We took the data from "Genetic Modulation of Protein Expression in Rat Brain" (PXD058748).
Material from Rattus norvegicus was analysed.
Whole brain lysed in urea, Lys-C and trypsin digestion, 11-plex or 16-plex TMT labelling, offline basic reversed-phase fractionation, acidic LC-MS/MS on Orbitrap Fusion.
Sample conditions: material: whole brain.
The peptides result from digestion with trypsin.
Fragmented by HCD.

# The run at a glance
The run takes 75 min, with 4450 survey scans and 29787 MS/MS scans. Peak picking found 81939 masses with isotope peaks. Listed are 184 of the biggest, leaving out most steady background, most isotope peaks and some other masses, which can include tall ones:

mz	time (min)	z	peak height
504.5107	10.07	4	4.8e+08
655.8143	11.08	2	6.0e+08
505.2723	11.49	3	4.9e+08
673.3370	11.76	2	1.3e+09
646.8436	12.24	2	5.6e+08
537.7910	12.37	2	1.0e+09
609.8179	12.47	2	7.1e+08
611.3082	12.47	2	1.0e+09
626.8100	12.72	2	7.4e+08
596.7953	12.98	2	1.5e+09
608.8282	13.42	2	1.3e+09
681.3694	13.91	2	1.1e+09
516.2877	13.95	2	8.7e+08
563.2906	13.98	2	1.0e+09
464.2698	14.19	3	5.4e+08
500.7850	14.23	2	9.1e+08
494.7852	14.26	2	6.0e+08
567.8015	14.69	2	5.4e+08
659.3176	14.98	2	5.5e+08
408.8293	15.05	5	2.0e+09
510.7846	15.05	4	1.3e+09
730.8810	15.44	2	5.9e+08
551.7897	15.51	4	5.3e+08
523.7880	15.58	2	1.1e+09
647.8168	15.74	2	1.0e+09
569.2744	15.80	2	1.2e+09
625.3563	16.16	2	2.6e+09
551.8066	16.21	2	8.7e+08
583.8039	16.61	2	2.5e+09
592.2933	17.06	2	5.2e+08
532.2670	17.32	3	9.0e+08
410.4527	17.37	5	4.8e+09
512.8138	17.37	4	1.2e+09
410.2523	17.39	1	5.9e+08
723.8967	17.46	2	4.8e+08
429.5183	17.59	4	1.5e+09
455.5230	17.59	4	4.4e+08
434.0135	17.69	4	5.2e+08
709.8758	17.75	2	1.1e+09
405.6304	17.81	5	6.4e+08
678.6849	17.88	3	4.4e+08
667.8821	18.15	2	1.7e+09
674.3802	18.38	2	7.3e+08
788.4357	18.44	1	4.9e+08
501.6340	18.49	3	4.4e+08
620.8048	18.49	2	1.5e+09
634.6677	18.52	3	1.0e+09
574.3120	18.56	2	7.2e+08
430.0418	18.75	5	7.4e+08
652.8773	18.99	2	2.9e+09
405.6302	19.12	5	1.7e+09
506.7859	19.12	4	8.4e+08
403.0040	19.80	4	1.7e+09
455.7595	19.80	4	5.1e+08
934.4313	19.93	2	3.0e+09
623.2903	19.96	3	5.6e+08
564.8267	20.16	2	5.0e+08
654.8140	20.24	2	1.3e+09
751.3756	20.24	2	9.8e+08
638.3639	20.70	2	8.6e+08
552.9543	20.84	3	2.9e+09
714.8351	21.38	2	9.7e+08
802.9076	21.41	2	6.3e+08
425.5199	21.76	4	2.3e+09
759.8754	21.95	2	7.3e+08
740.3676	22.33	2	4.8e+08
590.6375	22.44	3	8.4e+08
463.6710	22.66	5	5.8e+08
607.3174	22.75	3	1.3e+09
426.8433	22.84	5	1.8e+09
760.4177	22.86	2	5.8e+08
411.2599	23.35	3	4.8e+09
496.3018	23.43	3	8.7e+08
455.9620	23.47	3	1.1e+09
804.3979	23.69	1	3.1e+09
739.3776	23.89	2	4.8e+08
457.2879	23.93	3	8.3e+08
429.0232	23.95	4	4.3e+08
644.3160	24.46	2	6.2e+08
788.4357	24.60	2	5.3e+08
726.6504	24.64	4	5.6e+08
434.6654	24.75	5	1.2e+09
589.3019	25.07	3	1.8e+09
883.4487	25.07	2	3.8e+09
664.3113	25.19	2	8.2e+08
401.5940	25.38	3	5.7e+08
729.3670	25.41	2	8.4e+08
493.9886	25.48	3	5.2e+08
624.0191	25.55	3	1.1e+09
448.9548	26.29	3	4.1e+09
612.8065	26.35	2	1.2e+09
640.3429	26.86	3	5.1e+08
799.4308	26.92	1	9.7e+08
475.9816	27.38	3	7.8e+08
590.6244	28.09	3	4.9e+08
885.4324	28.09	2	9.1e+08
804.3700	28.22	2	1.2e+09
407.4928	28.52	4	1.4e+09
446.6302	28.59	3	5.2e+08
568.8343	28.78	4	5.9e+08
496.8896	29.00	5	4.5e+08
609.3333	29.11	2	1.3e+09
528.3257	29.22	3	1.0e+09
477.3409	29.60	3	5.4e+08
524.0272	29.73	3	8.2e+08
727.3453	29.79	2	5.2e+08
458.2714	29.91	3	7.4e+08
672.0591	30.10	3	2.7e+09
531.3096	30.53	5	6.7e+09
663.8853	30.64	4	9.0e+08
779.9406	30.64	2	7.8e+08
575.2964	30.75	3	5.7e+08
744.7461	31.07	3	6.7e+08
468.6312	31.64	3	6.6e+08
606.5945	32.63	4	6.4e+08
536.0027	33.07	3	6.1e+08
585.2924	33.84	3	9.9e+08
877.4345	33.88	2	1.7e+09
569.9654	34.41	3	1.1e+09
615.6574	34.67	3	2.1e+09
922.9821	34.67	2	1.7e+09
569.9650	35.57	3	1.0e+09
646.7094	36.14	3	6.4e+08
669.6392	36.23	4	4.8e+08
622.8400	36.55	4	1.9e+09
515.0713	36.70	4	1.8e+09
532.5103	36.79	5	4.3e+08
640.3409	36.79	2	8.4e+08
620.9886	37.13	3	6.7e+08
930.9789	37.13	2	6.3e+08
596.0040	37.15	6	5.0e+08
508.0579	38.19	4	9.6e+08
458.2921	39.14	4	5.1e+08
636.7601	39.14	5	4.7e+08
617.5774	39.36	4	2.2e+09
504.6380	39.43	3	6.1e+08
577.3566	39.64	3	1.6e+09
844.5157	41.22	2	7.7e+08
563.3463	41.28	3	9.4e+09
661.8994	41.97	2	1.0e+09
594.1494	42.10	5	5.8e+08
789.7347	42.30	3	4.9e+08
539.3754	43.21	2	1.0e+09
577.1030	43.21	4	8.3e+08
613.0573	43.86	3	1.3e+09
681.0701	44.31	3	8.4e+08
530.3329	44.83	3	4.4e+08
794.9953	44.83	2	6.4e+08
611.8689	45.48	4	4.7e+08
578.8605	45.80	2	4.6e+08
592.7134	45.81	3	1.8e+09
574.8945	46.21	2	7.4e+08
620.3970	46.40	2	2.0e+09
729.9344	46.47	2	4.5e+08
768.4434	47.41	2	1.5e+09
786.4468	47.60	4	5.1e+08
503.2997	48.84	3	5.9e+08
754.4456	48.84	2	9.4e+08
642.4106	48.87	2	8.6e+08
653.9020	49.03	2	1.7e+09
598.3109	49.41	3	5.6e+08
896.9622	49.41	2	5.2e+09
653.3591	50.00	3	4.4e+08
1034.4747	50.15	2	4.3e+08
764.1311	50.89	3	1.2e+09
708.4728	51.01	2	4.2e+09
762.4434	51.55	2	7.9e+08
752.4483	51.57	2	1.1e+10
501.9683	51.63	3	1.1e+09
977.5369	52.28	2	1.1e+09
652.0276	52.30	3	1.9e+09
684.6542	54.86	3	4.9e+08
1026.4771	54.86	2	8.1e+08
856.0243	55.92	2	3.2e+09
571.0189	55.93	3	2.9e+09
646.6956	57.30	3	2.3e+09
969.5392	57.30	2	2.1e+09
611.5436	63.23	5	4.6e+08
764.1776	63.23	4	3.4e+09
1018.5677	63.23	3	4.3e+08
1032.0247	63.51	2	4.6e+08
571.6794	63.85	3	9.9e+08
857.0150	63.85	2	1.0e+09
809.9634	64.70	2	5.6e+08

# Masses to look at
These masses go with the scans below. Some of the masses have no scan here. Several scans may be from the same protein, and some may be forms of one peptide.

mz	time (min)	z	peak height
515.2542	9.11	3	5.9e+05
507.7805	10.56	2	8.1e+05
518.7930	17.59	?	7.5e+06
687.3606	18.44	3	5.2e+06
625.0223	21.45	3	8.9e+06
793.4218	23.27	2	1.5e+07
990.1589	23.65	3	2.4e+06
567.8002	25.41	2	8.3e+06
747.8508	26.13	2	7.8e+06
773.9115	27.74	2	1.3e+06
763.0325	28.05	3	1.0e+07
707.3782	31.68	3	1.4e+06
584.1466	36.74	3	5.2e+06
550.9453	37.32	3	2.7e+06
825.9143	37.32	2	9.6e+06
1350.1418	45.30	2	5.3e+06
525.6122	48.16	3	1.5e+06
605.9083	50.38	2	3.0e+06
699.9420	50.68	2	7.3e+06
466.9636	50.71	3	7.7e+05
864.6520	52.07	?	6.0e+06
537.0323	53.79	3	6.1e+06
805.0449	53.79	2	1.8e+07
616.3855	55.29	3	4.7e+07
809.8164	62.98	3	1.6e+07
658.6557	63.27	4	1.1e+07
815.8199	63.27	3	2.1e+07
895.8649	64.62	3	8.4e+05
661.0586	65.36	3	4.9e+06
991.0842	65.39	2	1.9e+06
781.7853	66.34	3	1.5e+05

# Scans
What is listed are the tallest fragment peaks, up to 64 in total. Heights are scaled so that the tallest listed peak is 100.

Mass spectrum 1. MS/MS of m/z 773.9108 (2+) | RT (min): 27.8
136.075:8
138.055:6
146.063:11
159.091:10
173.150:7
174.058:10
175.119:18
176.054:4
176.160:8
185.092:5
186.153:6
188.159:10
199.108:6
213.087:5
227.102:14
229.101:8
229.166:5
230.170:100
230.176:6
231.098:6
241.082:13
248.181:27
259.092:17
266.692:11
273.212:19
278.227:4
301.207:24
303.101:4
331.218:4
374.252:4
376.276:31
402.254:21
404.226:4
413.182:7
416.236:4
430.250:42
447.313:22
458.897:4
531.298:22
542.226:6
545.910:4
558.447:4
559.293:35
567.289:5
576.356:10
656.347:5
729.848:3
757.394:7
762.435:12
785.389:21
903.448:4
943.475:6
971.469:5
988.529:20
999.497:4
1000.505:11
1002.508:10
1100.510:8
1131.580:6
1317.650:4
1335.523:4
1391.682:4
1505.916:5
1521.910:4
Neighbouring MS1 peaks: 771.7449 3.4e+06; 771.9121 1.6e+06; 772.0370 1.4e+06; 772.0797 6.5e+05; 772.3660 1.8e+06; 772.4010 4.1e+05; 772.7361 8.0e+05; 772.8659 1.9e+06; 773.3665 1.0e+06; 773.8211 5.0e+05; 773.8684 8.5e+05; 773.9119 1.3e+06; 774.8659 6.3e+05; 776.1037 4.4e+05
Labelled peaks:
* 159.091 = imm(W)
* 199.108 = internal EP-CO
* 227.102 = internal EP
* 230.170 = cleaved tag
* 231.098 = internal EE-CO
* 241.082 = internal EE-H2O
* 259.092 = internal EE
* 273.212 = a1
* 301.207 = b1
* 376.276 = y1
* 402.254 = a2
* 413.182 = internal PEW
* 430.250 = b2
* 447.313 = y2
* 531.298 = a3
* 542.226 = internal EPEW
* 559.293 = b3
* 576.356 = y3
* 656.347 = b4
* 757.394 = a5
* 762.435 = y4
* 785.389 = b5
* 943.475 = a6
* 971.469 = b6
* 988.529 = y6
* 1100.510 = b7
Top candidate: [TMT6plex]-AEEPEWEAK[TMT6plex] (99%)
Protein: RNA-binding motif protein, X-linked 2 (Rbmx2, B0BN49)

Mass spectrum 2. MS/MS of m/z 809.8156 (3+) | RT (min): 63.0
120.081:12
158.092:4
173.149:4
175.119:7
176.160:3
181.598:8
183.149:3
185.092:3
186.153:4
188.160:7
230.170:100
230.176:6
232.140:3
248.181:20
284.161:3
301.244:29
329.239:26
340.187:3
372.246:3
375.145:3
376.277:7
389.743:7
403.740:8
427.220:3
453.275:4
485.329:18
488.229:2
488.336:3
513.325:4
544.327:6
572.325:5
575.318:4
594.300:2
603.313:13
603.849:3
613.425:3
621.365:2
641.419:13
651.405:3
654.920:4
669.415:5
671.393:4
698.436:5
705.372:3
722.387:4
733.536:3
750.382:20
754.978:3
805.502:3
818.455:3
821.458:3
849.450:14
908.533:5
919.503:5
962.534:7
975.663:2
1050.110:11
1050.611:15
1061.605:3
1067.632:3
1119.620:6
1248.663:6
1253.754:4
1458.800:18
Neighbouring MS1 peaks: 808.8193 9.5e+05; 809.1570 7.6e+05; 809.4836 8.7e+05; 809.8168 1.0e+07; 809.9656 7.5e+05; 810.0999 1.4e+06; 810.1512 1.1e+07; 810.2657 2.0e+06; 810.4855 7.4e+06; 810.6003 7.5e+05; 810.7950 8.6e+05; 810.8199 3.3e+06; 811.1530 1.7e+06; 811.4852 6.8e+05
Labelled peaks:
* 158.092 = y1-NH3
* 175.119 = y1
* 230.170 = cleaved tag
* 232.140 = y2
* 284.161 = internal PSV
* 301.244 = a1
* 329.239 = b1
* 340.187 = internal PLE
* 375.145 = y3-NH3
* 427.220 = internal PLES
* 485.329 = b5 2+
* 488.229 = y4-NH3
* 513.325 = b3
* 641.419 = internal PSVK[TMT6plex]
* 654.920 = b8 2+
* 698.436 = b9 2+
* 705.372 = y6
* 754.978 = b10 2+
* 805.502 = b11 2+
* 818.455 = y7
* 908.533 = y14 2+
* 919.503 = y8
* 1050.110 = y17 2+
* 1050.611 = y17 2+ isotope
* 1119.620 = y10
* 1248.663 = y11
* 1458.800 = y13
Top candidate: [TMT6plex]-VPSVK[TMT6plex]PLESLTLSLLC[Carbamidomethyl]GR (99%)
Protein: Intercellular adhesion molecule 2 (Icam2, F7F7V6)

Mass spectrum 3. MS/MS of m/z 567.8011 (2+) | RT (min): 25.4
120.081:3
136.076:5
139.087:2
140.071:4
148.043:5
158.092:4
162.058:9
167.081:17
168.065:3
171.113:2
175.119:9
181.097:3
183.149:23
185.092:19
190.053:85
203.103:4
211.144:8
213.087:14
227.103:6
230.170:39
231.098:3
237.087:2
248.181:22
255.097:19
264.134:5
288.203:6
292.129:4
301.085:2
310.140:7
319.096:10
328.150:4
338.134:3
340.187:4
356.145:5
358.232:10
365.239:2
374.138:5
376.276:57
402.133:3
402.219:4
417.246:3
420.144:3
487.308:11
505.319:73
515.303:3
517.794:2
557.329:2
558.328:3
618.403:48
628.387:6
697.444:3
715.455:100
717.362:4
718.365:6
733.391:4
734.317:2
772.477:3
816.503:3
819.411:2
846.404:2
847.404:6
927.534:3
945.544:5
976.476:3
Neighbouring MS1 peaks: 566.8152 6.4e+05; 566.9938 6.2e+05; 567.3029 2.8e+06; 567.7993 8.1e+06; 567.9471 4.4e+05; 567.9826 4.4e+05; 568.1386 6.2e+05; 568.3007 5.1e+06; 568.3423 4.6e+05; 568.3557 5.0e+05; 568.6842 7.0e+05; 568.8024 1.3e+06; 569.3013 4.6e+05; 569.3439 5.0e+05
Labelled peaks:
* 162.058 = a1
* 183.149 = internal PL-CO
* 190.053 = b1
* 203.103 = internal ET-CO
* 211.144 = internal PL
* 213.087 = internal ET-H2O
* 230.170 = cleaved tag
* 231.098 = internal ET
* 255.097 = b2-CH4SO
* 301.085 = b2-H2O
* 310.140 = internal ETP-H2O
* 319.096 = b2
* 328.150 = internal ETP
* 340.187 = internal PLE
* 356.145 = b3-CH4SO
* 358.232 = y4 2+
* 376.276 = y1
* 402.133 = b3-H2O
* 420.144 = b3
* 487.308 = y2-H2O
* 505.319 = y2
* 618.403 = y3
* 697.444 = y4-H2O
* 715.455 = y4
* 816.503 = y5
* 927.534 = y6-H2O
* 945.544 = y6
Top candidate: [Acetyl]-M[Oxidation]ETPLEK[TMT6plex] (99%)
Protein: Protein S100-A5 (S100a5, P63083)

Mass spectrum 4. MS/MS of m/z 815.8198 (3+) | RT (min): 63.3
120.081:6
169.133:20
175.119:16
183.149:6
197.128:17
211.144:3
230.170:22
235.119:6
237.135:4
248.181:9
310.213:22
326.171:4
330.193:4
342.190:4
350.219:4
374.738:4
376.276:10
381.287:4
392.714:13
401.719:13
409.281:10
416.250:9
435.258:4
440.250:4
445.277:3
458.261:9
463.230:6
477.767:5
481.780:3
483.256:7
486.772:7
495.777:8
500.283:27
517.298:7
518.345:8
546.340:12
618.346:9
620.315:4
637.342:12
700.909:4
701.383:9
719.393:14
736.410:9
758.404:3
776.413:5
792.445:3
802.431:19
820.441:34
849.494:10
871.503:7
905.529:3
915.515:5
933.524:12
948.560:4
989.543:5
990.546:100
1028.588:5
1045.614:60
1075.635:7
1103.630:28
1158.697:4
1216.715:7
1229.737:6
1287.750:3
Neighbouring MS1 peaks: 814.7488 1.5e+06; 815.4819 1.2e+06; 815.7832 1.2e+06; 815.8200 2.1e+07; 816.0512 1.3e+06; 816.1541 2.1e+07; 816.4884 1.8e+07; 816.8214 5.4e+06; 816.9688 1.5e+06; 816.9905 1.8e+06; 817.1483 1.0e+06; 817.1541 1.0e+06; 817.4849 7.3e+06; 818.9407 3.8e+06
Labelled peaks:
* 169.133 = internal PV-CO
* 175.119 = y1
* 183.149 = internal IP-CO
* 197.128 = internal PV
* 211.144 = internal IP
* 230.170 = cleaved tag
* 235.119 = internal HP
* 237.135 = internal VH
* 310.213 = internal IPV
* 326.171 = internal PID
* 350.219 = internal IVH
* 409.281 = internal PVIV
* 416.250 = b1
* 463.230 = internal HPID
* 483.256 = y4-NH3
* 500.283 = y4
* 517.298 = b2
* 546.340 = internal PVIVH
* 618.346 = b3
* 620.315 = y5-NH3
* 637.342 = y5
* 701.383 = b4-H2O
* 719.393 = b4
* 736.410 = y6
* 792.445 = a5
* 802.431 = b5-H2O
* 820.441 = b5
* 849.494 = y7
* 905.529 = a6
* 915.515 = b6-H2O
* 933.524 = b6
* 948.560 = y8
* 990.546 = b7
* 1028.588 = y9-NH3
* 1045.614 = y9
* 1075.635 = a8
* 1103.630 = b8
* 1158.697 = y10
* 1216.715 = b9
* 1229.737 = y11
* 1287.750 = b10
Top candidate: [TMT6plex]-WTTTTLGLLAIPVIVHPIDR (99%)
Protein: Mitochondrial fission process protein 1 (Mtfp1, A0ABK0M5K9)

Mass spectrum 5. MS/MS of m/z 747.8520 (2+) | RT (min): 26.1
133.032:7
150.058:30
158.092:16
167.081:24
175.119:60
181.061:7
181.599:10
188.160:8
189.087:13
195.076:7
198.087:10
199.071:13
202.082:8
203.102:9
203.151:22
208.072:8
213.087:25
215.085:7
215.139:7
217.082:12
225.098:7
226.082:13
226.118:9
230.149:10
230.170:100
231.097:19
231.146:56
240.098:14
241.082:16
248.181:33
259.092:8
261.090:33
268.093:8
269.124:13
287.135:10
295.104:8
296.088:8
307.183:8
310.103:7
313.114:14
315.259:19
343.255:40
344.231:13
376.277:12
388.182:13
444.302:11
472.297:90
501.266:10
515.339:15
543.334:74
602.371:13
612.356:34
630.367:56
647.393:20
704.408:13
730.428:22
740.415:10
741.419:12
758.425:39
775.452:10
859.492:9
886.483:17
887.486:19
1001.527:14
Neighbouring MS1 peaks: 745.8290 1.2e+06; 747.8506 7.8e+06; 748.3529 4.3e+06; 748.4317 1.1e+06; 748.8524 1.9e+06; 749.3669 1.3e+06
Labelled peaks:
* 150.058 = y1
* 230.170 = cleaved tag
* 261.090 = y2-H2O
* 269.124 = internal ASQ-H2O
* 287.135 = internal ASQ
* 315.259 = a1
* 343.255 = b1
* 444.302 = a2
* 472.297 = b2
* 515.339 = a3
* 543.334 = b3
* 602.371 = a4
* 612.356 = b4-H2O
* 630.367 = b4
* 730.428 = a5
* 740.415 = b5-H2O
* 758.425 = b5
* 886.483 = b6
Top candidate: [TMT6plex]-LEASQQNSEEM (99%)
Protein: B-cell CLL/lymphoma 7 protein family member A (Bcl7a, A0ABK0M5B7)

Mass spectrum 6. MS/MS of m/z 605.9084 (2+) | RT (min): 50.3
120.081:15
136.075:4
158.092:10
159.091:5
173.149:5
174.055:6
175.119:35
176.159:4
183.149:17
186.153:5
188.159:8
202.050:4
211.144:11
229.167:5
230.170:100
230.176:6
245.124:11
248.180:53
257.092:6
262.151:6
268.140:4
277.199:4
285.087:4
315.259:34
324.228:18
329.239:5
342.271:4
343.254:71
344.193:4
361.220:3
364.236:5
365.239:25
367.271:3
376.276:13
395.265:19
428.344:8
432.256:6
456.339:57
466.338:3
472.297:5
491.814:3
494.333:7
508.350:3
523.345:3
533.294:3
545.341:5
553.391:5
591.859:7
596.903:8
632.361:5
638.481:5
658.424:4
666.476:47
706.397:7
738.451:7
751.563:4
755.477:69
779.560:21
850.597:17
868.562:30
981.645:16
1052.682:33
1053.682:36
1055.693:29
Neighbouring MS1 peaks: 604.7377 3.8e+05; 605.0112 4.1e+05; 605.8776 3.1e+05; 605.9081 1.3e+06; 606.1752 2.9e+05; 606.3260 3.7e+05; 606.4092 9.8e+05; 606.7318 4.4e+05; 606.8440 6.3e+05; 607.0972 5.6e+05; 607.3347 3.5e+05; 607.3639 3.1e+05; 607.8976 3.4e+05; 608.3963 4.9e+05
Labelled peaks:
* 158.092 = y1-NH3
* 175.119 = y1
* 183.149 = internal LP-CO
* 211.144 = internal LP
* 230.170 = cleaved tag
* 245.124 = y2-NH3
* 262.151 = y2
* 315.259 = a1
* 324.228 = internal LPI
* 343.254 = b1
* 344.193 = y3-NH3
* 361.220 = y3
* 395.265 = internal PILA
* 428.344 = a2
* 432.256 = y4
* 456.339 = b2
* 494.333 = internal PILAV
* 545.341 = y5
* 553.391 = b3
* 596.903 = p-H2O 2+
* 638.481 = a4
* 658.424 = y6
* 666.476 = b4
* 738.451 = y7-NH3
* 751.563 = a5
* 755.477 = y7
* 779.560 = b5
* 850.597 = b6
* 868.562 = y8
Top candidate: [TMT6plex]-LLPILAVSR (99%)
Protein: Equilibrative nucleoside transporter 3 (Slc29a3, Q80WK7)

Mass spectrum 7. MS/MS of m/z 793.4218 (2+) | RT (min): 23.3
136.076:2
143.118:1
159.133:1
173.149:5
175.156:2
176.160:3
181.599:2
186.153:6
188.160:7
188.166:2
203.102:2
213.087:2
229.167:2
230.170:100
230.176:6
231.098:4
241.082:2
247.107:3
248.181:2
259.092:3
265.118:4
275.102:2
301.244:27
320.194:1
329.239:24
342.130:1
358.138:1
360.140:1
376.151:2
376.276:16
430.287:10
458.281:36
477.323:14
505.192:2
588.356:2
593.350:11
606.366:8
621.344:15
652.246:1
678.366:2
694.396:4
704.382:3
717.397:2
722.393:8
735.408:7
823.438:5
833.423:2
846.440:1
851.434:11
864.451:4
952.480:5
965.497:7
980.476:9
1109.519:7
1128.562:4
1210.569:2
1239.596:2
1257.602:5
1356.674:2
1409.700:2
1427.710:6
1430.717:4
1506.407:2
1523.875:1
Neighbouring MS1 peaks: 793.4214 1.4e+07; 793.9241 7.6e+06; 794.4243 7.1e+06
Labelled peaks:
* 136.076 = imm(Y)
* 203.102 = internal TE-CO
* 213.087 = internal TE-H2O
* 230.170 = cleaved tag
* 231.098 = internal TE
* 241.082 = internal EE-H2O
* 247.107 = internal YT-H2O
* 259.092 = internal EE
* 265.118 = internal YT
* 301.244 = a1
* 329.239 = b1
* 342.130 = internal TEE-H2O
* 360.140 = internal TEE
* 376.276 = y1
* 430.287 = a2
* 458.281 = b2
* 477.323 = y2
* 588.356 = y3-H2O
* 593.350 = a3
* 606.366 = y3
* 621.344 = b3
* 694.396 = a4
* 704.382 = b4-H2O
* 717.397 = y4-H2O
* 722.393 = b4
* 735.408 = y4
* 823.438 = a5
* 833.423 = b5-H2O
* 846.440 = y5-H2O
* 851.434 = b5
* 864.451 = y5
* 952.480 = a6
* 965.497 = y6
* 980.476 = b6
* 1109.519 = b7
* 1128.562 = y7
* 1210.569 = b8
* 1239.596 = y8-H2O
* 1257.602 = y8
Top candidate: [TMT6plex]-VEYTEEETK[TMT6plex] (99%)
Protein: Tryptophan 5-hydroxylase 2 (Tph2, Q8CGU9)

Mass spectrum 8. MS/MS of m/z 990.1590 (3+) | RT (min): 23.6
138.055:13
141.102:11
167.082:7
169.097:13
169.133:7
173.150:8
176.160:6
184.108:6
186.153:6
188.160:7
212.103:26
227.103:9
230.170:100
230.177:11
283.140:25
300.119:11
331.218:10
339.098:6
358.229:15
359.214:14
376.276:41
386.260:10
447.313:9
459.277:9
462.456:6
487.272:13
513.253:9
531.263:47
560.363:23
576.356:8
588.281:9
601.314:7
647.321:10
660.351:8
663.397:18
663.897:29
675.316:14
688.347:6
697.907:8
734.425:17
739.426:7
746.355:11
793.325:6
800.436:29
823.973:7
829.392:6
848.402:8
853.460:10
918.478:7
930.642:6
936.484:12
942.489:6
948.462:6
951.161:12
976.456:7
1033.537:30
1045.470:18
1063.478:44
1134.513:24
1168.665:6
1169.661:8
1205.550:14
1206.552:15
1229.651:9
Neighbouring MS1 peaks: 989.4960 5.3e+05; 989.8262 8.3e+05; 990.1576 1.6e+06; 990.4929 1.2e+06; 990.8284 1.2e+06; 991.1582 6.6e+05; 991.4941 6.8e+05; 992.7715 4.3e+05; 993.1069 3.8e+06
Labelled peaks:
* 230.170 = cleaved tag
* 283.140 = internal PNA
* 300.119 = internal PSD
* 358.229 = b1
* 376.276 = y1
* 447.313 = y2
* 459.277 = a2
* 487.272 = b2
* 576.356 = y3
* 601.314 = b3
* 660.351 = a4
* 688.347 = b4
* 734.425 = y5
* 918.478 = y7-H2O
* 936.484 = y7
* 948.462 = a7
* 976.456 = b7
* 1033.537 = y8
* 1045.470 = b8-H2O
* 1063.478 = b8
* 1229.651 = y10
Top candidate: [TMT6plex]-QENSSNSSPAPEPNAPVPSDGTEAK[TMT6plex] (99%)
Protein: B-cell CLL/lymphoma 7 protein family member A (Bcl7a, A0ABK0M5B7)

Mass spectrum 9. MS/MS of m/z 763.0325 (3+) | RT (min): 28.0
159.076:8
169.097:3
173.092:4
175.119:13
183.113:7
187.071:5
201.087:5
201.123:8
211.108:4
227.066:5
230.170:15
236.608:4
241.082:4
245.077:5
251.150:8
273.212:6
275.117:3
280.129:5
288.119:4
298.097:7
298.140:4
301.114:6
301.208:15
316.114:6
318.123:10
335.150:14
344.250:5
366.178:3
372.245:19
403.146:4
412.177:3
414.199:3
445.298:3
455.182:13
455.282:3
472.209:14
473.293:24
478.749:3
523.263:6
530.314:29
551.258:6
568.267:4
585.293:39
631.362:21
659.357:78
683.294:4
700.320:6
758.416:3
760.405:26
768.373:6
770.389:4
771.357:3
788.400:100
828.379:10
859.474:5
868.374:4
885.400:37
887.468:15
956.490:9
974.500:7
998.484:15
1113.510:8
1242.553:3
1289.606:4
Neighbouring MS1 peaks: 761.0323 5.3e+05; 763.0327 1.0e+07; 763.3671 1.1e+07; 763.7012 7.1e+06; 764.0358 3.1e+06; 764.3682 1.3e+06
Labelled peaks:
* 159.076 = internal TG
* 173.092 = internal AT
* 175.119 = y1
* 187.071 = internal GE
* 201.087 = internal AE
* 227.066 = internal ED-H2O
* 230.170 = cleaved tag
* 236.608 = y3 2+
* 245.077 = internal ED
* 251.150 = internal LH
* 273.212 = a1
* 288.119 = internal TGE
* 298.097 = internal HC[Carbamidomethyl]
* 301.114 = internal GGAD
* 301.208 = b1
* 316.114 = internal GEE
* 318.123 = y2-NH3
* 335.150 = y2
* 344.250 = a2
* 366.178 = internal DLH
* 372.245 = b2
* 403.146 = internal SAED
* 445.298 = a3
* 455.182 = y3-NH3
* 455.282 = b3-H2O
* 472.209 = y3
* 473.293 = b3
* 530.314 = b4
* 568.267 = y4-NH3
* 585.293 = y4
* 631.362 = a5
* 659.357 = b5
* 683.294 = y5-NH3
* 700.320 = y5
* 760.405 = a6
* 770.389 = b6-H2O
* 771.357 = y6
* 788.400 = b6
* 828.379 = y7
* 859.474 = a7
* 868.374 = y8-NH3
* 885.400 = y8
* 887.468 = b7
* 956.490 = b8-H2O
* 974.500 = b8
* 998.484 = y9
* 1113.510 = y10
* 1242.553 = y11
* 1289.606 = b11
Top candidate: [TMT6plex]-AATGEEVSAEDLGGADLHC[Carbamidomethyl]R (99%)
Protein: Methylcrotonoyl-CoA carboxylase beta chain, mitochondrial (Mccc2, Q5XIT9)

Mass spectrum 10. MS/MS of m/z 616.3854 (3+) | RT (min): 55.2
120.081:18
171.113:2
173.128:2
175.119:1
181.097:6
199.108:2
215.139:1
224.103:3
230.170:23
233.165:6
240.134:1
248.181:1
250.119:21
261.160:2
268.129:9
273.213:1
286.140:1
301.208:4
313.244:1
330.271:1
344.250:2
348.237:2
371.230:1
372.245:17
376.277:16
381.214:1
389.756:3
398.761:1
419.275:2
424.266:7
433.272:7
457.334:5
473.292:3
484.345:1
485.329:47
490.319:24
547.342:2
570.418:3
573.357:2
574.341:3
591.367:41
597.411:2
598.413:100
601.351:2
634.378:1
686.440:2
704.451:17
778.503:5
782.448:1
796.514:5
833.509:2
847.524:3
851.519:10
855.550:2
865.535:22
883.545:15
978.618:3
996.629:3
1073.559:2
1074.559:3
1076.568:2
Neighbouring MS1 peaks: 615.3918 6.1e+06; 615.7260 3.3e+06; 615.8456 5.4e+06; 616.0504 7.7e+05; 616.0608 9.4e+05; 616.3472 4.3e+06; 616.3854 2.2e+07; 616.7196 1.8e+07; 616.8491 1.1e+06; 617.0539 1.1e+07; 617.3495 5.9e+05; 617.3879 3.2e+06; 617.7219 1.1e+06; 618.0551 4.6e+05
Labelled peaks:
* 120.081 = imm(F)
* 171.113 = internal PT-CO
* 181.097 = internal PT-H2O
* 199.108 = internal PT
* 215.139 = internal LT
* 230.170 = cleaved tag
* 233.165 = internal IF-CO
* 261.160 = internal IF
* 268.129 = internal PTS-H2O
* 273.213 = a1
* 286.140 = internal PTS
* 301.208 = b1
* 344.250 = a2
* 372.245 = b2
* 376.277 = y1
* 457.334 = a3
* 473.292 = y2-NH3
* 485.329 = b3
* 490.319 = y2
* 570.418 = a4
* 573.357 = y3-H2O
* 574.341 = y3-NH3
* 591.367 = y3
* 598.413 = b4
* 686.440 = y4-H2O
* 704.451 = y4
* 778.503 = b6-H2O
* 796.514 = b6
* 833.509 = y5-H2O
* 851.519 = y5
* 855.550 = a7
* 865.535 = b7-H2O
* 883.545 = b7
* 978.618 = b8-H2O
* 996.629 = b8
Top candidate: [TMT6plex]-AAILPTSIFLTNK[TMT6plex] (99%)
Protein: Protein arginine N-methyltransferase 5 (Prmt5, A6KGU5)

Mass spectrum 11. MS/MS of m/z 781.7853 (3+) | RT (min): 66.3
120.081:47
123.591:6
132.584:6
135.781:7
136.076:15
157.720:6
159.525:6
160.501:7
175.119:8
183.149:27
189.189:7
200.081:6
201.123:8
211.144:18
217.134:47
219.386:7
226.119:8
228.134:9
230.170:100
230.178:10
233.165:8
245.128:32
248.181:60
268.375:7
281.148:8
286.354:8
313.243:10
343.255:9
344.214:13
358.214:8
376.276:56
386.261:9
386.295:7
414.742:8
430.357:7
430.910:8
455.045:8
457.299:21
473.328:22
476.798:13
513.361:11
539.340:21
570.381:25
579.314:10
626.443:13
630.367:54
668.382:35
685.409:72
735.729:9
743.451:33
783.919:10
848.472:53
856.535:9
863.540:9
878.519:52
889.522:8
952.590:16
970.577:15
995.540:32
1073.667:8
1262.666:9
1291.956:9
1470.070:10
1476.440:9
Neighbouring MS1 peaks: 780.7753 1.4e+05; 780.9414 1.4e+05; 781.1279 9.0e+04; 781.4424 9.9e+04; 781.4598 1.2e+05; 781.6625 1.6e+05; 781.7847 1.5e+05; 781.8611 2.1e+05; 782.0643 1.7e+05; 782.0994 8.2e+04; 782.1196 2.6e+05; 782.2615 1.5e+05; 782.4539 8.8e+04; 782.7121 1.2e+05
Labelled peaks:
* 120.081 = imm(F)
* 136.076 = imm(Y)
* 230.170 = cleaved tag
* 344.214 = b1
* 358.214 = internal FIP
* 376.276 = y1
* 457.299 = b2
* 539.340 = y2
* 570.381 = b3
* 668.382 = y3
* 685.409 = b4
* 848.472 = b5
* 878.519 = y5
* 995.540 = b6
Top candidate: [TMT6plex]-NLIDYFIPFLPLEYK[TMT6plex] (99%)
Protein: Torsin (Tor1b, A6JU10)

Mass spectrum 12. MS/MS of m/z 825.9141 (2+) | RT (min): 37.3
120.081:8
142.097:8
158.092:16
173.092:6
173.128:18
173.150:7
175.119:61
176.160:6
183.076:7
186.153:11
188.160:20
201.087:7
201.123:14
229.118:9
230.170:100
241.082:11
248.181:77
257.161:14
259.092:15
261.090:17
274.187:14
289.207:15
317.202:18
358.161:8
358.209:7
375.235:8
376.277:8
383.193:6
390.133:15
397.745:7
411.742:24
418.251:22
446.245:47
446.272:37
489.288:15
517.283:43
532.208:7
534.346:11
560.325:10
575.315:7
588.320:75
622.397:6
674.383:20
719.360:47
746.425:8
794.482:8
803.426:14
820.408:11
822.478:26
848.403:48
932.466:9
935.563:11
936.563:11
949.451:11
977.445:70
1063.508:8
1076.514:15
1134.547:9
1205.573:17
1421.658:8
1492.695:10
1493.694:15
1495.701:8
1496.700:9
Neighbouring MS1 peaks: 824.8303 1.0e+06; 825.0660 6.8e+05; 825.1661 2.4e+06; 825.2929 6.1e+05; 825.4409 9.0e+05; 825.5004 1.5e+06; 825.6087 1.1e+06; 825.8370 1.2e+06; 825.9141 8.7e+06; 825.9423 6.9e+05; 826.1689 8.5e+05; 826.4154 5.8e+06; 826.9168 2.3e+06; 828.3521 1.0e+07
Labelled peaks:
* 158.092 = y1-NH3
* 173.092 = internal AT
* 173.128 = internal TV-CO
* 175.119 = y1
* 183.076 = internal EA-H2O
* 201.087 = internal EA
* 201.123 = internal TV
* 229.118 = internal EV
* 230.170 = cleaved tag
* 241.082 = internal EE-H2O
* 257.161 = y2-NH3
* 259.092 = internal EE
* 261.090 = internal ME
* 274.187 = y2
* 289.207 = a1
* 317.202 = b1
* 358.161 = internal EEV
* 358.209 = y3-NH3
* 375.235 = y3
* 390.133 = internal MEE
* 418.251 = a2
* 446.245 = b2
* 446.272 = y4
* 489.288 = a3
* 517.283 = b3
* 560.325 = a4
* 575.315 = y5
* 588.320 = b4
* 674.383 = y6
* 719.360 = b5
* 803.426 = y7
* 820.408 = a6
* 848.403 = b6
* 932.466 = y8
* 949.451 = a7
* 977.445 = b7
* 1063.508 = y9
* 1076.514 = b8
* 1134.547 = y10
Top candidate: [TMT6plex]-SEAAMEEVEATVR (99%)
Protein: HscB mitochondrial iron-sulfur cluster co-chaperone (Hscb, A0A8I6A2K9)

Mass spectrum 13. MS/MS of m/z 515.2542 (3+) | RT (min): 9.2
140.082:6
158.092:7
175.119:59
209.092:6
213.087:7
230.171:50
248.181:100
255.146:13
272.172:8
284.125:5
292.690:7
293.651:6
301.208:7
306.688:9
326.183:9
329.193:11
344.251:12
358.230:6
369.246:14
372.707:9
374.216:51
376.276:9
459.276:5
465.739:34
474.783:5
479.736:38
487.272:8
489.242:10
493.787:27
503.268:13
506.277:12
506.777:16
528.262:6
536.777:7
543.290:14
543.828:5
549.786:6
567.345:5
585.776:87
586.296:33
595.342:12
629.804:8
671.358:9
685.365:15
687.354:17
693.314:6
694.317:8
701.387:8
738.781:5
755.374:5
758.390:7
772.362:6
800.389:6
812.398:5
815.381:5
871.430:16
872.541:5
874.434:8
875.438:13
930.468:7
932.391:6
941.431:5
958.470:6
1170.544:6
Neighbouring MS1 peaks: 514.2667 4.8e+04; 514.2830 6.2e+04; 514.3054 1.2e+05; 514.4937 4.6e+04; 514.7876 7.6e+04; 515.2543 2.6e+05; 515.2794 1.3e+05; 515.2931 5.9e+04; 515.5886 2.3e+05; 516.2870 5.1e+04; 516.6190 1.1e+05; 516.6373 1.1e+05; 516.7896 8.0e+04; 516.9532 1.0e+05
Labelled peaks:
* 158.092 = y1-NH3
* 175.119 = y1
* 230.171 = cleaved tag
* 284.125 = internal GEP
* 293.651 = y5 2+
* 306.688 = b3 2+
* 374.216 = y3
* 479.736 = b6 2+
* 489.242 = y4
* 528.262 = b7 2+
* 585.776 = b8 2+
* 586.296 = y5
* 595.342 = b3-NH3
* 755.374 = b4-NH3
* 772.362 = y7
* 812.398 = b5-NH3
* 930.468 = a6
* 932.391 = y8
* 941.431 = b6-NH3
* 958.470 = b6
* 1170.544 = b8
Top candidate: [TMT6plex]-RPEC[Carbamidomethyl]GEPDAQR (99%)
Protein: Nuclear pore complex protein Nup85 (Nup85, Q4QQS8)

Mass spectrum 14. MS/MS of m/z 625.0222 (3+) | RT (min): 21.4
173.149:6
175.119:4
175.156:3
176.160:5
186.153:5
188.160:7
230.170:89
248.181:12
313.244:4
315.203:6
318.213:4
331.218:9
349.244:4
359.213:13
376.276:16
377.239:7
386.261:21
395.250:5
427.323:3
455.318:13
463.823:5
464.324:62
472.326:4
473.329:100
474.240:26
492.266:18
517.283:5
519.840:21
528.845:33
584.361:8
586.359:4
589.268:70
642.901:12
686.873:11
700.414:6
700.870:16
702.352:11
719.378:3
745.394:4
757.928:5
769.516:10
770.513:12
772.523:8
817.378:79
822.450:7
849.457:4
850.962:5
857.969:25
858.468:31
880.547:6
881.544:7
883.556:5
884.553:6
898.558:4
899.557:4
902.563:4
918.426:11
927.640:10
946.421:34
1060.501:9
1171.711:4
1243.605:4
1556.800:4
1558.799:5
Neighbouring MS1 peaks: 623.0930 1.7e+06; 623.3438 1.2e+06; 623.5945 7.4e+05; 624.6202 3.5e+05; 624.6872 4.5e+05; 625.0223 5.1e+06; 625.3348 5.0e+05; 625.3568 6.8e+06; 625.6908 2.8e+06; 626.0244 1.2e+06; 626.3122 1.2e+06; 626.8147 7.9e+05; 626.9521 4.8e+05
Labelled peaks:
* 230.170 = cleaved tag
* 331.218 = a1
* 359.213 = b1
* 376.276 = y1
* 455.318 = y2-H2O
* 464.324 = y4 2+
* 473.329 = y2
* 474.240 = b2
* 519.840 = y5-H2O 2+
* 528.845 = y5 2+
* 584.361 = internal EPK[TMT6plex]
* 586.359 = y6 2+
* 589.268 = b3
* 642.901 = y7 2+
* 700.414 = y8 2+
* 700.870 = b8 2+
* 702.352 = b4
* 757.928 = y9 2+
* 817.378 = b5
* 918.426 = a6
* 927.640 = y4
* 946.421 = b6
* 1171.711 = y6
Top candidate: [TMT6plex]-EDDIDEPK[TMT6plex]PK[TMT6plex] (99%)
Protein: Cell division cycle and apoptosis regulator protein 1 (Ccar1, D4A2P1)

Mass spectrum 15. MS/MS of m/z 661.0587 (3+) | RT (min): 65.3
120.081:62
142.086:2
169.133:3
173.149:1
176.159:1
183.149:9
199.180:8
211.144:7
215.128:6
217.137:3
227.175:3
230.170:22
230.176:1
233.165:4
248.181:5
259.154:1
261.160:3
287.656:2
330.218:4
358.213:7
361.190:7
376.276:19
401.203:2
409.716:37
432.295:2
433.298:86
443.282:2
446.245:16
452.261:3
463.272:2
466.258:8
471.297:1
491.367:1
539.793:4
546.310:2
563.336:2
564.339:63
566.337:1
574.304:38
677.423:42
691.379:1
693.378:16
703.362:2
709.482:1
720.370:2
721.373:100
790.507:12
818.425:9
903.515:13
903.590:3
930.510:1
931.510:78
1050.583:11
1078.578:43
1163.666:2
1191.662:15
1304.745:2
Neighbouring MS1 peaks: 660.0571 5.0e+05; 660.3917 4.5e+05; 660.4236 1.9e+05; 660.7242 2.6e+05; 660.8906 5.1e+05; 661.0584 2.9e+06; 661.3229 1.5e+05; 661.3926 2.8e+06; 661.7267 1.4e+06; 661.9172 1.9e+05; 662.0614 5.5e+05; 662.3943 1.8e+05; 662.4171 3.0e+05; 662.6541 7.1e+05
Labelled peaks:
* 120.081 = imm(F)
* 183.149 = internal PL-CO
* 199.180 = internal LI-CO
* 211.144 = internal PL
* 227.175 = internal LI
* 230.170 = cleaved tag
* 233.165 = internal LF-CO
* 261.160 = internal LF
* 358.213 = internal FPL
* 376.276 = y1
* 433.298 = y2
* 446.245 = b2
* 471.297 = internal PLFL
* 546.310 = a3
* 564.339 = y3
* 574.304 = b3
* 677.423 = y4
* 693.378 = a4
* 703.362 = b4-H2O
* 721.373 = b4
* 790.507 = y5
* 818.425 = b5
* 903.515 = a6
* 903.590 = y6
* 931.510 = b6
* 1050.583 = a7
* 1078.578 = b7
* 1163.666 = a8
* 1191.662 = b8
* 1304.745 = b9
Top candidate: [TMT6plex]-TDQFPLFLIIMGK[TMT6plex] (99%)
Protein: FAS-associated factor 1 (Faf1, Q924K2)

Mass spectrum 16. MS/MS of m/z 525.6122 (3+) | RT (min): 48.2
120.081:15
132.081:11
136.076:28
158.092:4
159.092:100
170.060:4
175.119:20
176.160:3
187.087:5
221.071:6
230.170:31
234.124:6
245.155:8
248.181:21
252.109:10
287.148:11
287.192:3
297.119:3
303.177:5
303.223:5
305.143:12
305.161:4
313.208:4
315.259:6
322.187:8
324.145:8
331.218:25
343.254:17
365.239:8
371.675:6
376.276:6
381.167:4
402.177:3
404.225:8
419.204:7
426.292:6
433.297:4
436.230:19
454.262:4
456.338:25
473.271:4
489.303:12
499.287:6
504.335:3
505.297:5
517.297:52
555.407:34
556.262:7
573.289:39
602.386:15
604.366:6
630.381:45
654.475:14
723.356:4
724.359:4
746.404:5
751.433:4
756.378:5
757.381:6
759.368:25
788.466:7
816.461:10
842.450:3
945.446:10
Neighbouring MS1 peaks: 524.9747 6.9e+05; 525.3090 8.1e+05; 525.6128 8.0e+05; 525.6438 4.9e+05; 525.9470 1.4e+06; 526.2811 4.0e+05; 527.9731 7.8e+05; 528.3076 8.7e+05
Labelled peaks:
* 120.081 = imm(F)
* 158.092 = y1-NH3
* 159.092 = imm(W)
* 175.119 = y1
* 230.170 = cleaved tag
* 252.109 = internal HN
* 287.148 = y4 2+
* 303.223 = a1
* 305.161 = y2-NH3
* 322.187 = y2
* 324.145 = internal WH
* 331.218 = b1
* 371.675 = y5-NH3 2+
* 419.204 = y3-NH3
* 436.230 = y3
* 489.303 = a2
* 499.287 = b2-H2O
* 517.297 = b2
* 556.262 = y4-NH3
* 573.289 = y4
* 602.386 = a3
* 630.381 = b3
* 759.368 = y5
* 788.466 = a4
* 816.461 = b4
* 945.446 = y6
Top candidate: [TMT6plex]-TWLWWHNFR (99%)
Protein: Protein arginine N-methyltransferase 5 (Prmt5, A6KGU5)

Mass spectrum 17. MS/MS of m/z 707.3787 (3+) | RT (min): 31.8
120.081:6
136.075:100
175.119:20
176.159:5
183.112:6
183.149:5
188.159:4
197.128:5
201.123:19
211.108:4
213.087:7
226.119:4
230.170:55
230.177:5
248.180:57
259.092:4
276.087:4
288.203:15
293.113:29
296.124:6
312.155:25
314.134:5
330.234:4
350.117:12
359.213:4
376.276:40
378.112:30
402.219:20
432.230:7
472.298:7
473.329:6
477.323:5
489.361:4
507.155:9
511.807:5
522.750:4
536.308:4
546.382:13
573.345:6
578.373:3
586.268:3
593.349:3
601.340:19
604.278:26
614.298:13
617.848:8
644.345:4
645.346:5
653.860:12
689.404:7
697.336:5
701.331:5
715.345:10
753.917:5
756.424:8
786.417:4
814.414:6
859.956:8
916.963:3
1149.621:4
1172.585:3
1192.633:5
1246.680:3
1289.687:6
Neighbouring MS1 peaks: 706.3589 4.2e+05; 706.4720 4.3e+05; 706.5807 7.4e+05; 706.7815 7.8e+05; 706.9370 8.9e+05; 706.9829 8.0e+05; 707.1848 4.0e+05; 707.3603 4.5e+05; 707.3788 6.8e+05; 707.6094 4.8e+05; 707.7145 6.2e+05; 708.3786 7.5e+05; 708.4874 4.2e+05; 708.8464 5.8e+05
Labelled peaks:
* 175.119 = y1
* 230.170 = cleaved tag
* 288.203 = y2
* 402.219 = b2
* 614.298 = b4
* 645.346 = y11-NH3 2+
* 653.860 = y11 2+
* 697.336 = b5-H2O
* 715.345 = b5
* 753.917 = y13 2+
* 756.424 = y6
* 786.417 = a6
* 814.414 = b6
* 859.956 = y15 2+
* 916.963 = b15 2+
* 1192.633 = y10-NH3
* 1289.687 = y11-NH3
Top candidate: [TMT6plex]-GDPDTVPPAERPLEELR (90%)
Protein: Reticulon-2 (Rtn2, Q6WN19)

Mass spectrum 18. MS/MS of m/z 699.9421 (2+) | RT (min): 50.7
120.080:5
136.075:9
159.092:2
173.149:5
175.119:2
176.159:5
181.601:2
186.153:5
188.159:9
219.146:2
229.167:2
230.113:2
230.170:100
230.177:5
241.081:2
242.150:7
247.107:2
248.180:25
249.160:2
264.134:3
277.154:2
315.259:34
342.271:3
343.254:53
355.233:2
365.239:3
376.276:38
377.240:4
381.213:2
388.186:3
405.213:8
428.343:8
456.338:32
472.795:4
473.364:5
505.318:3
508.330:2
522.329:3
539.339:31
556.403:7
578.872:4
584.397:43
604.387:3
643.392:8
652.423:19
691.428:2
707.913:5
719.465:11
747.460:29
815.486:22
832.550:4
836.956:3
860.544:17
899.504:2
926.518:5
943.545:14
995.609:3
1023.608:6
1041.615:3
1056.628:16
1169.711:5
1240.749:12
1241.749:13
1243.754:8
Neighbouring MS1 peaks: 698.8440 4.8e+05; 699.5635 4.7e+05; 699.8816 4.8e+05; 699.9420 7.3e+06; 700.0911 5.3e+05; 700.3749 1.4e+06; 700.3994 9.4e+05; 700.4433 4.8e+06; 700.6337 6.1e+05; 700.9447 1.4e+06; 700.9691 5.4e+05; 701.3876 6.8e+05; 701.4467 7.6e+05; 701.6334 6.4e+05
Labelled peaks:
* 136.075 = imm(Y)
* 230.170 = cleaved tag
* 242.150 = internal LQ
* 249.160 = internal YL-CO
* 277.154 = internal YL
* 315.259 = a1
* 343.254 = b1
* 376.276 = y1
* 405.213 = internal LQY
* 428.343 = a2
* 456.338 = b2
* 539.339 = y2
* 556.403 = a3
* 584.397 = b3
* 652.423 = y3
* 691.428 = p-NH3 2+
* 719.465 = a4
* 747.460 = b4
* 815.486 = y4
* 832.550 = a5
* 860.544 = b5
* 926.518 = y5-NH3
* 943.545 = y5
* 995.609 = a6
* 1023.608 = b6
* 1056.628 = y6
Top candidate: [TMT6plex]-LLQYLYK[TMT6plex] (99%)
Protein: Heat shock 70 kDa protein 13 (Hspa13, O35162)

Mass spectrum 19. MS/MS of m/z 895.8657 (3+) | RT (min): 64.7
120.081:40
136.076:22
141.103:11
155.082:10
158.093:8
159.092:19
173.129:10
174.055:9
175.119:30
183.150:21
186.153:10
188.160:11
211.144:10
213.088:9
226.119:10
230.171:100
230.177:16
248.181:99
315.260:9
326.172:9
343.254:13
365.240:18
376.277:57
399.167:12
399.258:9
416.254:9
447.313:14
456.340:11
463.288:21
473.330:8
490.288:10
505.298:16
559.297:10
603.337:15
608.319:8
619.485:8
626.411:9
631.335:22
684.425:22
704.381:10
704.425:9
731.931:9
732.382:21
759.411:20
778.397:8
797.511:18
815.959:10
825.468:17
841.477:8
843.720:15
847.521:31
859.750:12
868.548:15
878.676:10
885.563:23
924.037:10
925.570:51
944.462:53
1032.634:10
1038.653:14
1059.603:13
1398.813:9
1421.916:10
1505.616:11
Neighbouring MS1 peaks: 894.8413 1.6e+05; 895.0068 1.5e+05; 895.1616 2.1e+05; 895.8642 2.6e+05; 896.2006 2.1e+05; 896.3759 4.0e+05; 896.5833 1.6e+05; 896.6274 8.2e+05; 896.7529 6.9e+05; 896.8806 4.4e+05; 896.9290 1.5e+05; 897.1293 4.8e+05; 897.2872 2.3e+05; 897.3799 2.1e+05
Labelled peaks:
* 120.081 = imm(F)
* 230.171 = cleaved tag
* 315.260 = a1
* 326.172 = internal PID
* 343.254 = b1
* 376.277 = y1
* 447.313 = y2
* 456.340 = b2
* 684.425 = b5
* 797.511 = b6
* 815.959 = y13-NH3 2+
* 868.548 = b7
* 885.563 = y6
* 925.570 = b8
* 1032.634 = y7
* 1038.653 = b9
Top candidate: [TMT6plex]-LINGGIAGLVGVTC[Carbamidomethyl]VFPIDLAK[TMT6plex] (99%)
Protein: Mitochondrial glutamate carrier 2 (Slc25a18, Q505J6)

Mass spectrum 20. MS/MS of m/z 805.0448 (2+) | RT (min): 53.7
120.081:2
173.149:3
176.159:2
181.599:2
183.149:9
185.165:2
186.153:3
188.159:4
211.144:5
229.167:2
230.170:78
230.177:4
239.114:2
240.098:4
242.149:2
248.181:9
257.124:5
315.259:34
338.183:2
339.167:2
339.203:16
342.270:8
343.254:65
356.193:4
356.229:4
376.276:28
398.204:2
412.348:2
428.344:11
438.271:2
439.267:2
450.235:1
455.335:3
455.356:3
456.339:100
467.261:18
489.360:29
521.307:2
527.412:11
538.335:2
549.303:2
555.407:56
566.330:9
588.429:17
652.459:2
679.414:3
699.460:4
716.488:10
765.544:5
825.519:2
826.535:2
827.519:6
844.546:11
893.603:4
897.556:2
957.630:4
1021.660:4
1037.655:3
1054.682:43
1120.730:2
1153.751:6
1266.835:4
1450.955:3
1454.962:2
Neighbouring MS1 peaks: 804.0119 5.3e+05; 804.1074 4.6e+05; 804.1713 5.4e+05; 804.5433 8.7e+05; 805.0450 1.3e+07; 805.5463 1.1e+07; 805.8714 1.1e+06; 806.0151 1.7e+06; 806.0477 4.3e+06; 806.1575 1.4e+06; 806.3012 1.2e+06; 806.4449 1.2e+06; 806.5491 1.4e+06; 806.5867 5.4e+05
Labelled peaks:
* 183.149 = internal PI-CO
* 211.144 = internal PI
* 230.170 = cleaved tag
* 242.149 = internal IQ
* 257.124 = internal QQ
* 315.259 = a1
* 339.203 = internal PIQ
* 343.254 = b1
* 356.193 = internal QQV
* 376.276 = y1
* 428.344 = a2
* 438.271 = internal VPIQ
* 456.339 = b2
* 467.261 = internal PIQQ
* 489.360 = y2
* 527.412 = a3
* 555.407 = b3
* 566.330 = internal PIQQV
* 588.429 = y3
* 652.459 = b4
* 679.414 = internal PIQQVL
* 699.460 = y4-NH3
* 716.488 = y4
* 765.544 = b5
* 827.519 = y5-NH3
* 844.546 = y5
* 893.603 = b6
* 957.630 = y6
* 1021.660 = b7
* 1037.655 = y7-NH3
* 1054.682 = y7
* 1120.730 = b8
* 1153.751 = y8
* 1266.835 = y9
Top candidate: [TMT6plex]-ILVPIQQVLK[TMT6plex] (99%)
Protein: Heat shock 70 kDa protein 13 (Hspa13, O35162)

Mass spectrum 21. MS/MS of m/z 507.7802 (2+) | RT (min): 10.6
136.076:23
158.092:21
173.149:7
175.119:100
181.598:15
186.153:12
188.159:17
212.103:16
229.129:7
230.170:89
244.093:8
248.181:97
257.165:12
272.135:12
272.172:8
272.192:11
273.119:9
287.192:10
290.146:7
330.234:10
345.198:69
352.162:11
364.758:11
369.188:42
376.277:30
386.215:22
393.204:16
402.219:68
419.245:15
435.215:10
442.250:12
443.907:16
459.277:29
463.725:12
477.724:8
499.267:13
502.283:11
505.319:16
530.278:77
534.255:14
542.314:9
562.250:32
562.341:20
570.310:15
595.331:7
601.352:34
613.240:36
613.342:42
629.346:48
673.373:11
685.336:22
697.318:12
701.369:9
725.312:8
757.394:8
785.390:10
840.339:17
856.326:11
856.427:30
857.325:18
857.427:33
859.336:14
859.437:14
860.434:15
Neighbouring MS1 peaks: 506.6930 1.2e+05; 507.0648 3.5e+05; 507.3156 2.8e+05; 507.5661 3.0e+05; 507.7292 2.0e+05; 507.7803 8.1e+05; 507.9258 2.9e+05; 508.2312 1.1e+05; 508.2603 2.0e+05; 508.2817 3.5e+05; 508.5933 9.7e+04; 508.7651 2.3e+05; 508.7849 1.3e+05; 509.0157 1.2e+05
Labelled peaks:
* 158.092 = y1-NH3
* 175.119 = y1
* 230.170 = cleaved tag
* 272.135 = y2-NH3
* 287.192 = b1
* 369.188 = y3-NH3
* 386.215 = y3
* 402.219 = b2
* 499.267 = p-NH3 2+
* 502.283 = a3
* 530.278 = b3
* 601.352 = a4
* 613.342 = y5
* 629.346 = b4
Top candidate: [TMT6plex]-GDQVPNR (90%)
Protein: Cell division cycle and apoptosis regulator protein 1 (Ccar1, D4A2P1)

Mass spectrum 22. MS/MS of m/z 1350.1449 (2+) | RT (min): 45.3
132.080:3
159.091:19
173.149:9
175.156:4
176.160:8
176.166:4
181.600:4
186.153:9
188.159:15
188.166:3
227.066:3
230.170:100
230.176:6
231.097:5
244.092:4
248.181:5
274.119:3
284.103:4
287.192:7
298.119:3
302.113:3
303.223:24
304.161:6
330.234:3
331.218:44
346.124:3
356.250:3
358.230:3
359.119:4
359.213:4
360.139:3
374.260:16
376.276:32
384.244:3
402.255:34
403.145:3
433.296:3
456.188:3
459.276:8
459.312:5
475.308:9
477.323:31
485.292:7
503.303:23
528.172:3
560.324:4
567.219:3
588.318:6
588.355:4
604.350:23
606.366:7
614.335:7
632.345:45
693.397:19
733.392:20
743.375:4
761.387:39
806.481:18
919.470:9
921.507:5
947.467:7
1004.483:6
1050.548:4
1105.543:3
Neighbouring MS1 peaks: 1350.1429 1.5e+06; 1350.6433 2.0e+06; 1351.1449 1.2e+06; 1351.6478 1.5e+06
Labelled peaks:
* 159.091 = imm(W)
* 230.170 = cleaved tag
* 231.097 = internal TE
* 244.092 = internal NE
* 274.119 = internal DW-CO
* 302.113 = internal DW
* 303.223 = a1
* 331.218 = b1
* 346.124 = internal TED
* 359.119 = internal NED
* 360.139 = internal TEE
* 374.260 = a2
* 376.276 = y1
* 384.244 = b2-H2O
* 402.255 = b2
* 403.145 = internal GTED
* 459.312 = y2-H2O
* 475.308 = a3
* 477.323 = y2
* 485.292 = b3-H2O
* 503.303 = b3
* 588.355 = y3-H2O
* 604.350 = a4
* 606.366 = y3
* 614.335 = b4-H2O
* 632.345 = b4
* 693.397 = y4
* 733.392 = a5
* 743.375 = b5-H2O
* 761.387 = b5
* 806.481 = y5
* 919.470 = a6
* 921.507 = y6
* 947.467 = b6
* 1004.483 = b7
* 1050.548 = y7
* 1105.543 = b8
Top candidate: [TMT6plex]-TATEEWGTEDWNEDLSETK[TMT6plex] (99%)
Protein: Ubiquitin associated protein 2-like (Ubap2l, A0A8I5ZUK2)

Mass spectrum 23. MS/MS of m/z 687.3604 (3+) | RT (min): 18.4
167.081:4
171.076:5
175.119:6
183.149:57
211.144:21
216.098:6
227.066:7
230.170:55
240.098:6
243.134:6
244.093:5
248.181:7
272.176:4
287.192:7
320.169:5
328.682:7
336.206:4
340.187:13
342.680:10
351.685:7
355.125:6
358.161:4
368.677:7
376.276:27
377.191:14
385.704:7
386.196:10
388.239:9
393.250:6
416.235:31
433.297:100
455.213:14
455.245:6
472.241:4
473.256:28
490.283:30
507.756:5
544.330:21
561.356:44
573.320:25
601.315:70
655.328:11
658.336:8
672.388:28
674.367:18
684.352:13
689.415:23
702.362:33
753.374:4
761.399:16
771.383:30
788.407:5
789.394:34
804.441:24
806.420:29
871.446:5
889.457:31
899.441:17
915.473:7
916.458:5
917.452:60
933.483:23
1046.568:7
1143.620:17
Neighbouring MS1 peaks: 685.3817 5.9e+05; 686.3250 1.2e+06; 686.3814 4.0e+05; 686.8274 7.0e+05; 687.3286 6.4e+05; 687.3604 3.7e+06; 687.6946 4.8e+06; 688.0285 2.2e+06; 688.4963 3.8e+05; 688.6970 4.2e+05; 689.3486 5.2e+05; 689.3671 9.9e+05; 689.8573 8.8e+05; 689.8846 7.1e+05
Labelled peaks:
* 183.149 = internal PL-CO
* 211.144 = internal PL
* 216.098 = internal SQ
* 230.170 = cleaved tag
* 243.134 = internal LE
* 244.093 = internal DQ
* 287.192 = b1
* 340.187 = internal PLE
* 358.161 = internal LED
* 376.276 = y1
* 388.239 = a2
* 416.235 = b2
* 433.297 = y2
* 455.213 = internal PLED
* 455.245 = b3-H2O
* 473.256 = b3
* 544.330 = y3-NH3
* 561.356 = y3
* 573.320 = a4
* 601.315 = b4
* 672.388 = y4-NH3
* 674.367 = a5
* 684.352 = b5-H2O
* 689.415 = y4
* 702.362 = b5
* 761.399 = a6
* 771.383 = b6-H2O
* 789.394 = b6
* 804.441 = y5
* 889.457 = a7
* 899.441 = b7-H2O
* 915.473 = y6-H2O
* 916.458 = y6-NH3
* 917.452 = b7
* 933.483 = y6
* 1046.568 = y7
* 1143.620 = y8
Top candidate: [TMT6plex]-GEGQTSQPLEDQQGK[TMT6plex] (99%)
Protein: Pleckstrin homology domain-containing family M member 2 (Plekhm2, D4A932)

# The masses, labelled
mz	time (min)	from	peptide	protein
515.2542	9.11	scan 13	[TMT6plex]-RPEC[Carbamidomethyl]GEPDAQR	Nup85
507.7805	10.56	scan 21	[TMT6plex]-GDQVPNR	Ccar1
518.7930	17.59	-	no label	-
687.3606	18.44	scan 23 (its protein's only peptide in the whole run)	[TMT6plex]-GEGQTSQPLEDQQGK[TMT6plex]	Plekhm2 (rests on one peptide)
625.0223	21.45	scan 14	[TMT6plex]-EDDIDEPK[TMT6plex]PK[TMT6plex]	Ccar1
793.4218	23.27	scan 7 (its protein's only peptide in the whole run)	[TMT6plex]-VEYTEEETK[TMT6plex]	Tph2 (rests on one peptide)
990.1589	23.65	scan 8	[TMT6plex]-QENSSNSSPAPEPNAPVPSDGTEAK[TMT6plex]	Bcl7a
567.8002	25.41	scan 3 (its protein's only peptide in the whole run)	[Acetyl]-M[Oxidation]ETPLEK[TMT6plex]	S100a5 (rests on one peptide)
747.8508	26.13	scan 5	[TMT6plex]-LEASQQNSEEM	Bcl7a
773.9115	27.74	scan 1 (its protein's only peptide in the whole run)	[TMT6plex]-AEEPEWEAK[TMT6plex]	Rbmx2 (rests on one peptide)
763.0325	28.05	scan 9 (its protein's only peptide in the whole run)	[TMT6plex]-AATGEEVSAEDLGGADLHC[Carbamidomethyl]R	Mccc2 (rests on one peptide)
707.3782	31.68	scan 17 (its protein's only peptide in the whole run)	[TMT6plex]-GDPDTVPPAERPLEELR	Rtn2 (rests on one peptide)
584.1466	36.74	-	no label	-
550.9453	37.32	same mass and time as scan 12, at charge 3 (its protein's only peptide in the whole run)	[TMT6plex]-SEAAMEEVEATVR	Hscb (rests on one peptide)
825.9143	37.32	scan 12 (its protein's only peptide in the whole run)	[TMT6plex]-SEAAMEEVEATVR	Hscb (rests on one peptide)
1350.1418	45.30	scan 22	[TMT6plex]-TATEEWGTEDWNEDLSETK[TMT6plex]	Ubap2l
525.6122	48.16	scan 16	[TMT6plex]-TWLWWHNFR	Prmt5
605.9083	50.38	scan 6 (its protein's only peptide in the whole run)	[TMT6plex]-LLPILAVSR	Slc29a3 (rests on one peptide)
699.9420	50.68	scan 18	[TMT6plex]-LLQYLYK[TMT6plex]	Hspa13
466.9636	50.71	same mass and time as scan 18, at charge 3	[TMT6plex]-LLQYLYK[TMT6plex]	Hspa13
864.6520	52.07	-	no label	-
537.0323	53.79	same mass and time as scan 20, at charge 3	[TMT6plex]-ILVPIQQVLK[TMT6plex]	Hspa13
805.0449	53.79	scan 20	[TMT6plex]-ILVPIQQVLK[TMT6plex]	Hspa13
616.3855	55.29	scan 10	[TMT6plex]-AAILPTSIFLTNK[TMT6plex]	Prmt5
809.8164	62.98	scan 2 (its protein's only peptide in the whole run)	[TMT6plex]-VPSVK[TMT6plex]PLESLTLSLLC[Carbamidomethyl]GR	Icam2 (rests on one peptide)
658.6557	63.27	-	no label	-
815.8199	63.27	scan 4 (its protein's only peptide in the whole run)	[TMT6plex]-WTTTTLGLLAIPVIVHPIDR	Mtfp1 (rests on one peptide)
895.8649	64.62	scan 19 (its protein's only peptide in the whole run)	[TMT6plex]-LINGGIAGLVGVTC[Carbamidomethyl]VFPIDLAK[TMT6plex]	Slc25a18 (rests on one peptide)
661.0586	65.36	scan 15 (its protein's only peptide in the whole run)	[TMT6plex]-TDQFPLFLIIMGK[TMT6plex]	Faf1 (rests on one peptide)
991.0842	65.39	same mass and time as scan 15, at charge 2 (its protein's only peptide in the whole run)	[TMT6plex]-TDQFPLFLIIMGK[TMT6plex]	Faf1 (rests on one peptide)
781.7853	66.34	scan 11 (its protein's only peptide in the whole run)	[TMT6plex]-NLIDYFIPFLPLEYK[TMT6plex]	Tor1b (rests on one peptide)

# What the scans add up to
- Scans 5 and 8: 2 peptides of B-cell CLL/lymphoma 7 protein family member A (Bcl7a, A0ABK0M5B7). These scans cover residues 107-131 and 200-210 of its 210 residues.
- Scans 10 and 16: 2 peptides of Protein arginine N-methyltransferase 5 (Prmt5, A6KGU5). These scans cover residues 185-193 and 228-240 of its 637 residues.
- Scans 14 and 21: 2 peptides of Cell division cycle and apoptosis regulator protein 1 (Ccar1, D4A2P1). These scans cover residues 305-311 and 816-825 of its 1157 residues.
- Scans 18 and 20: 2 peptides of Heat shock 70 kDa protein 13 (Hspa13, O35162). These scans cover residues 263-269 and 381-390 of its 471 residues.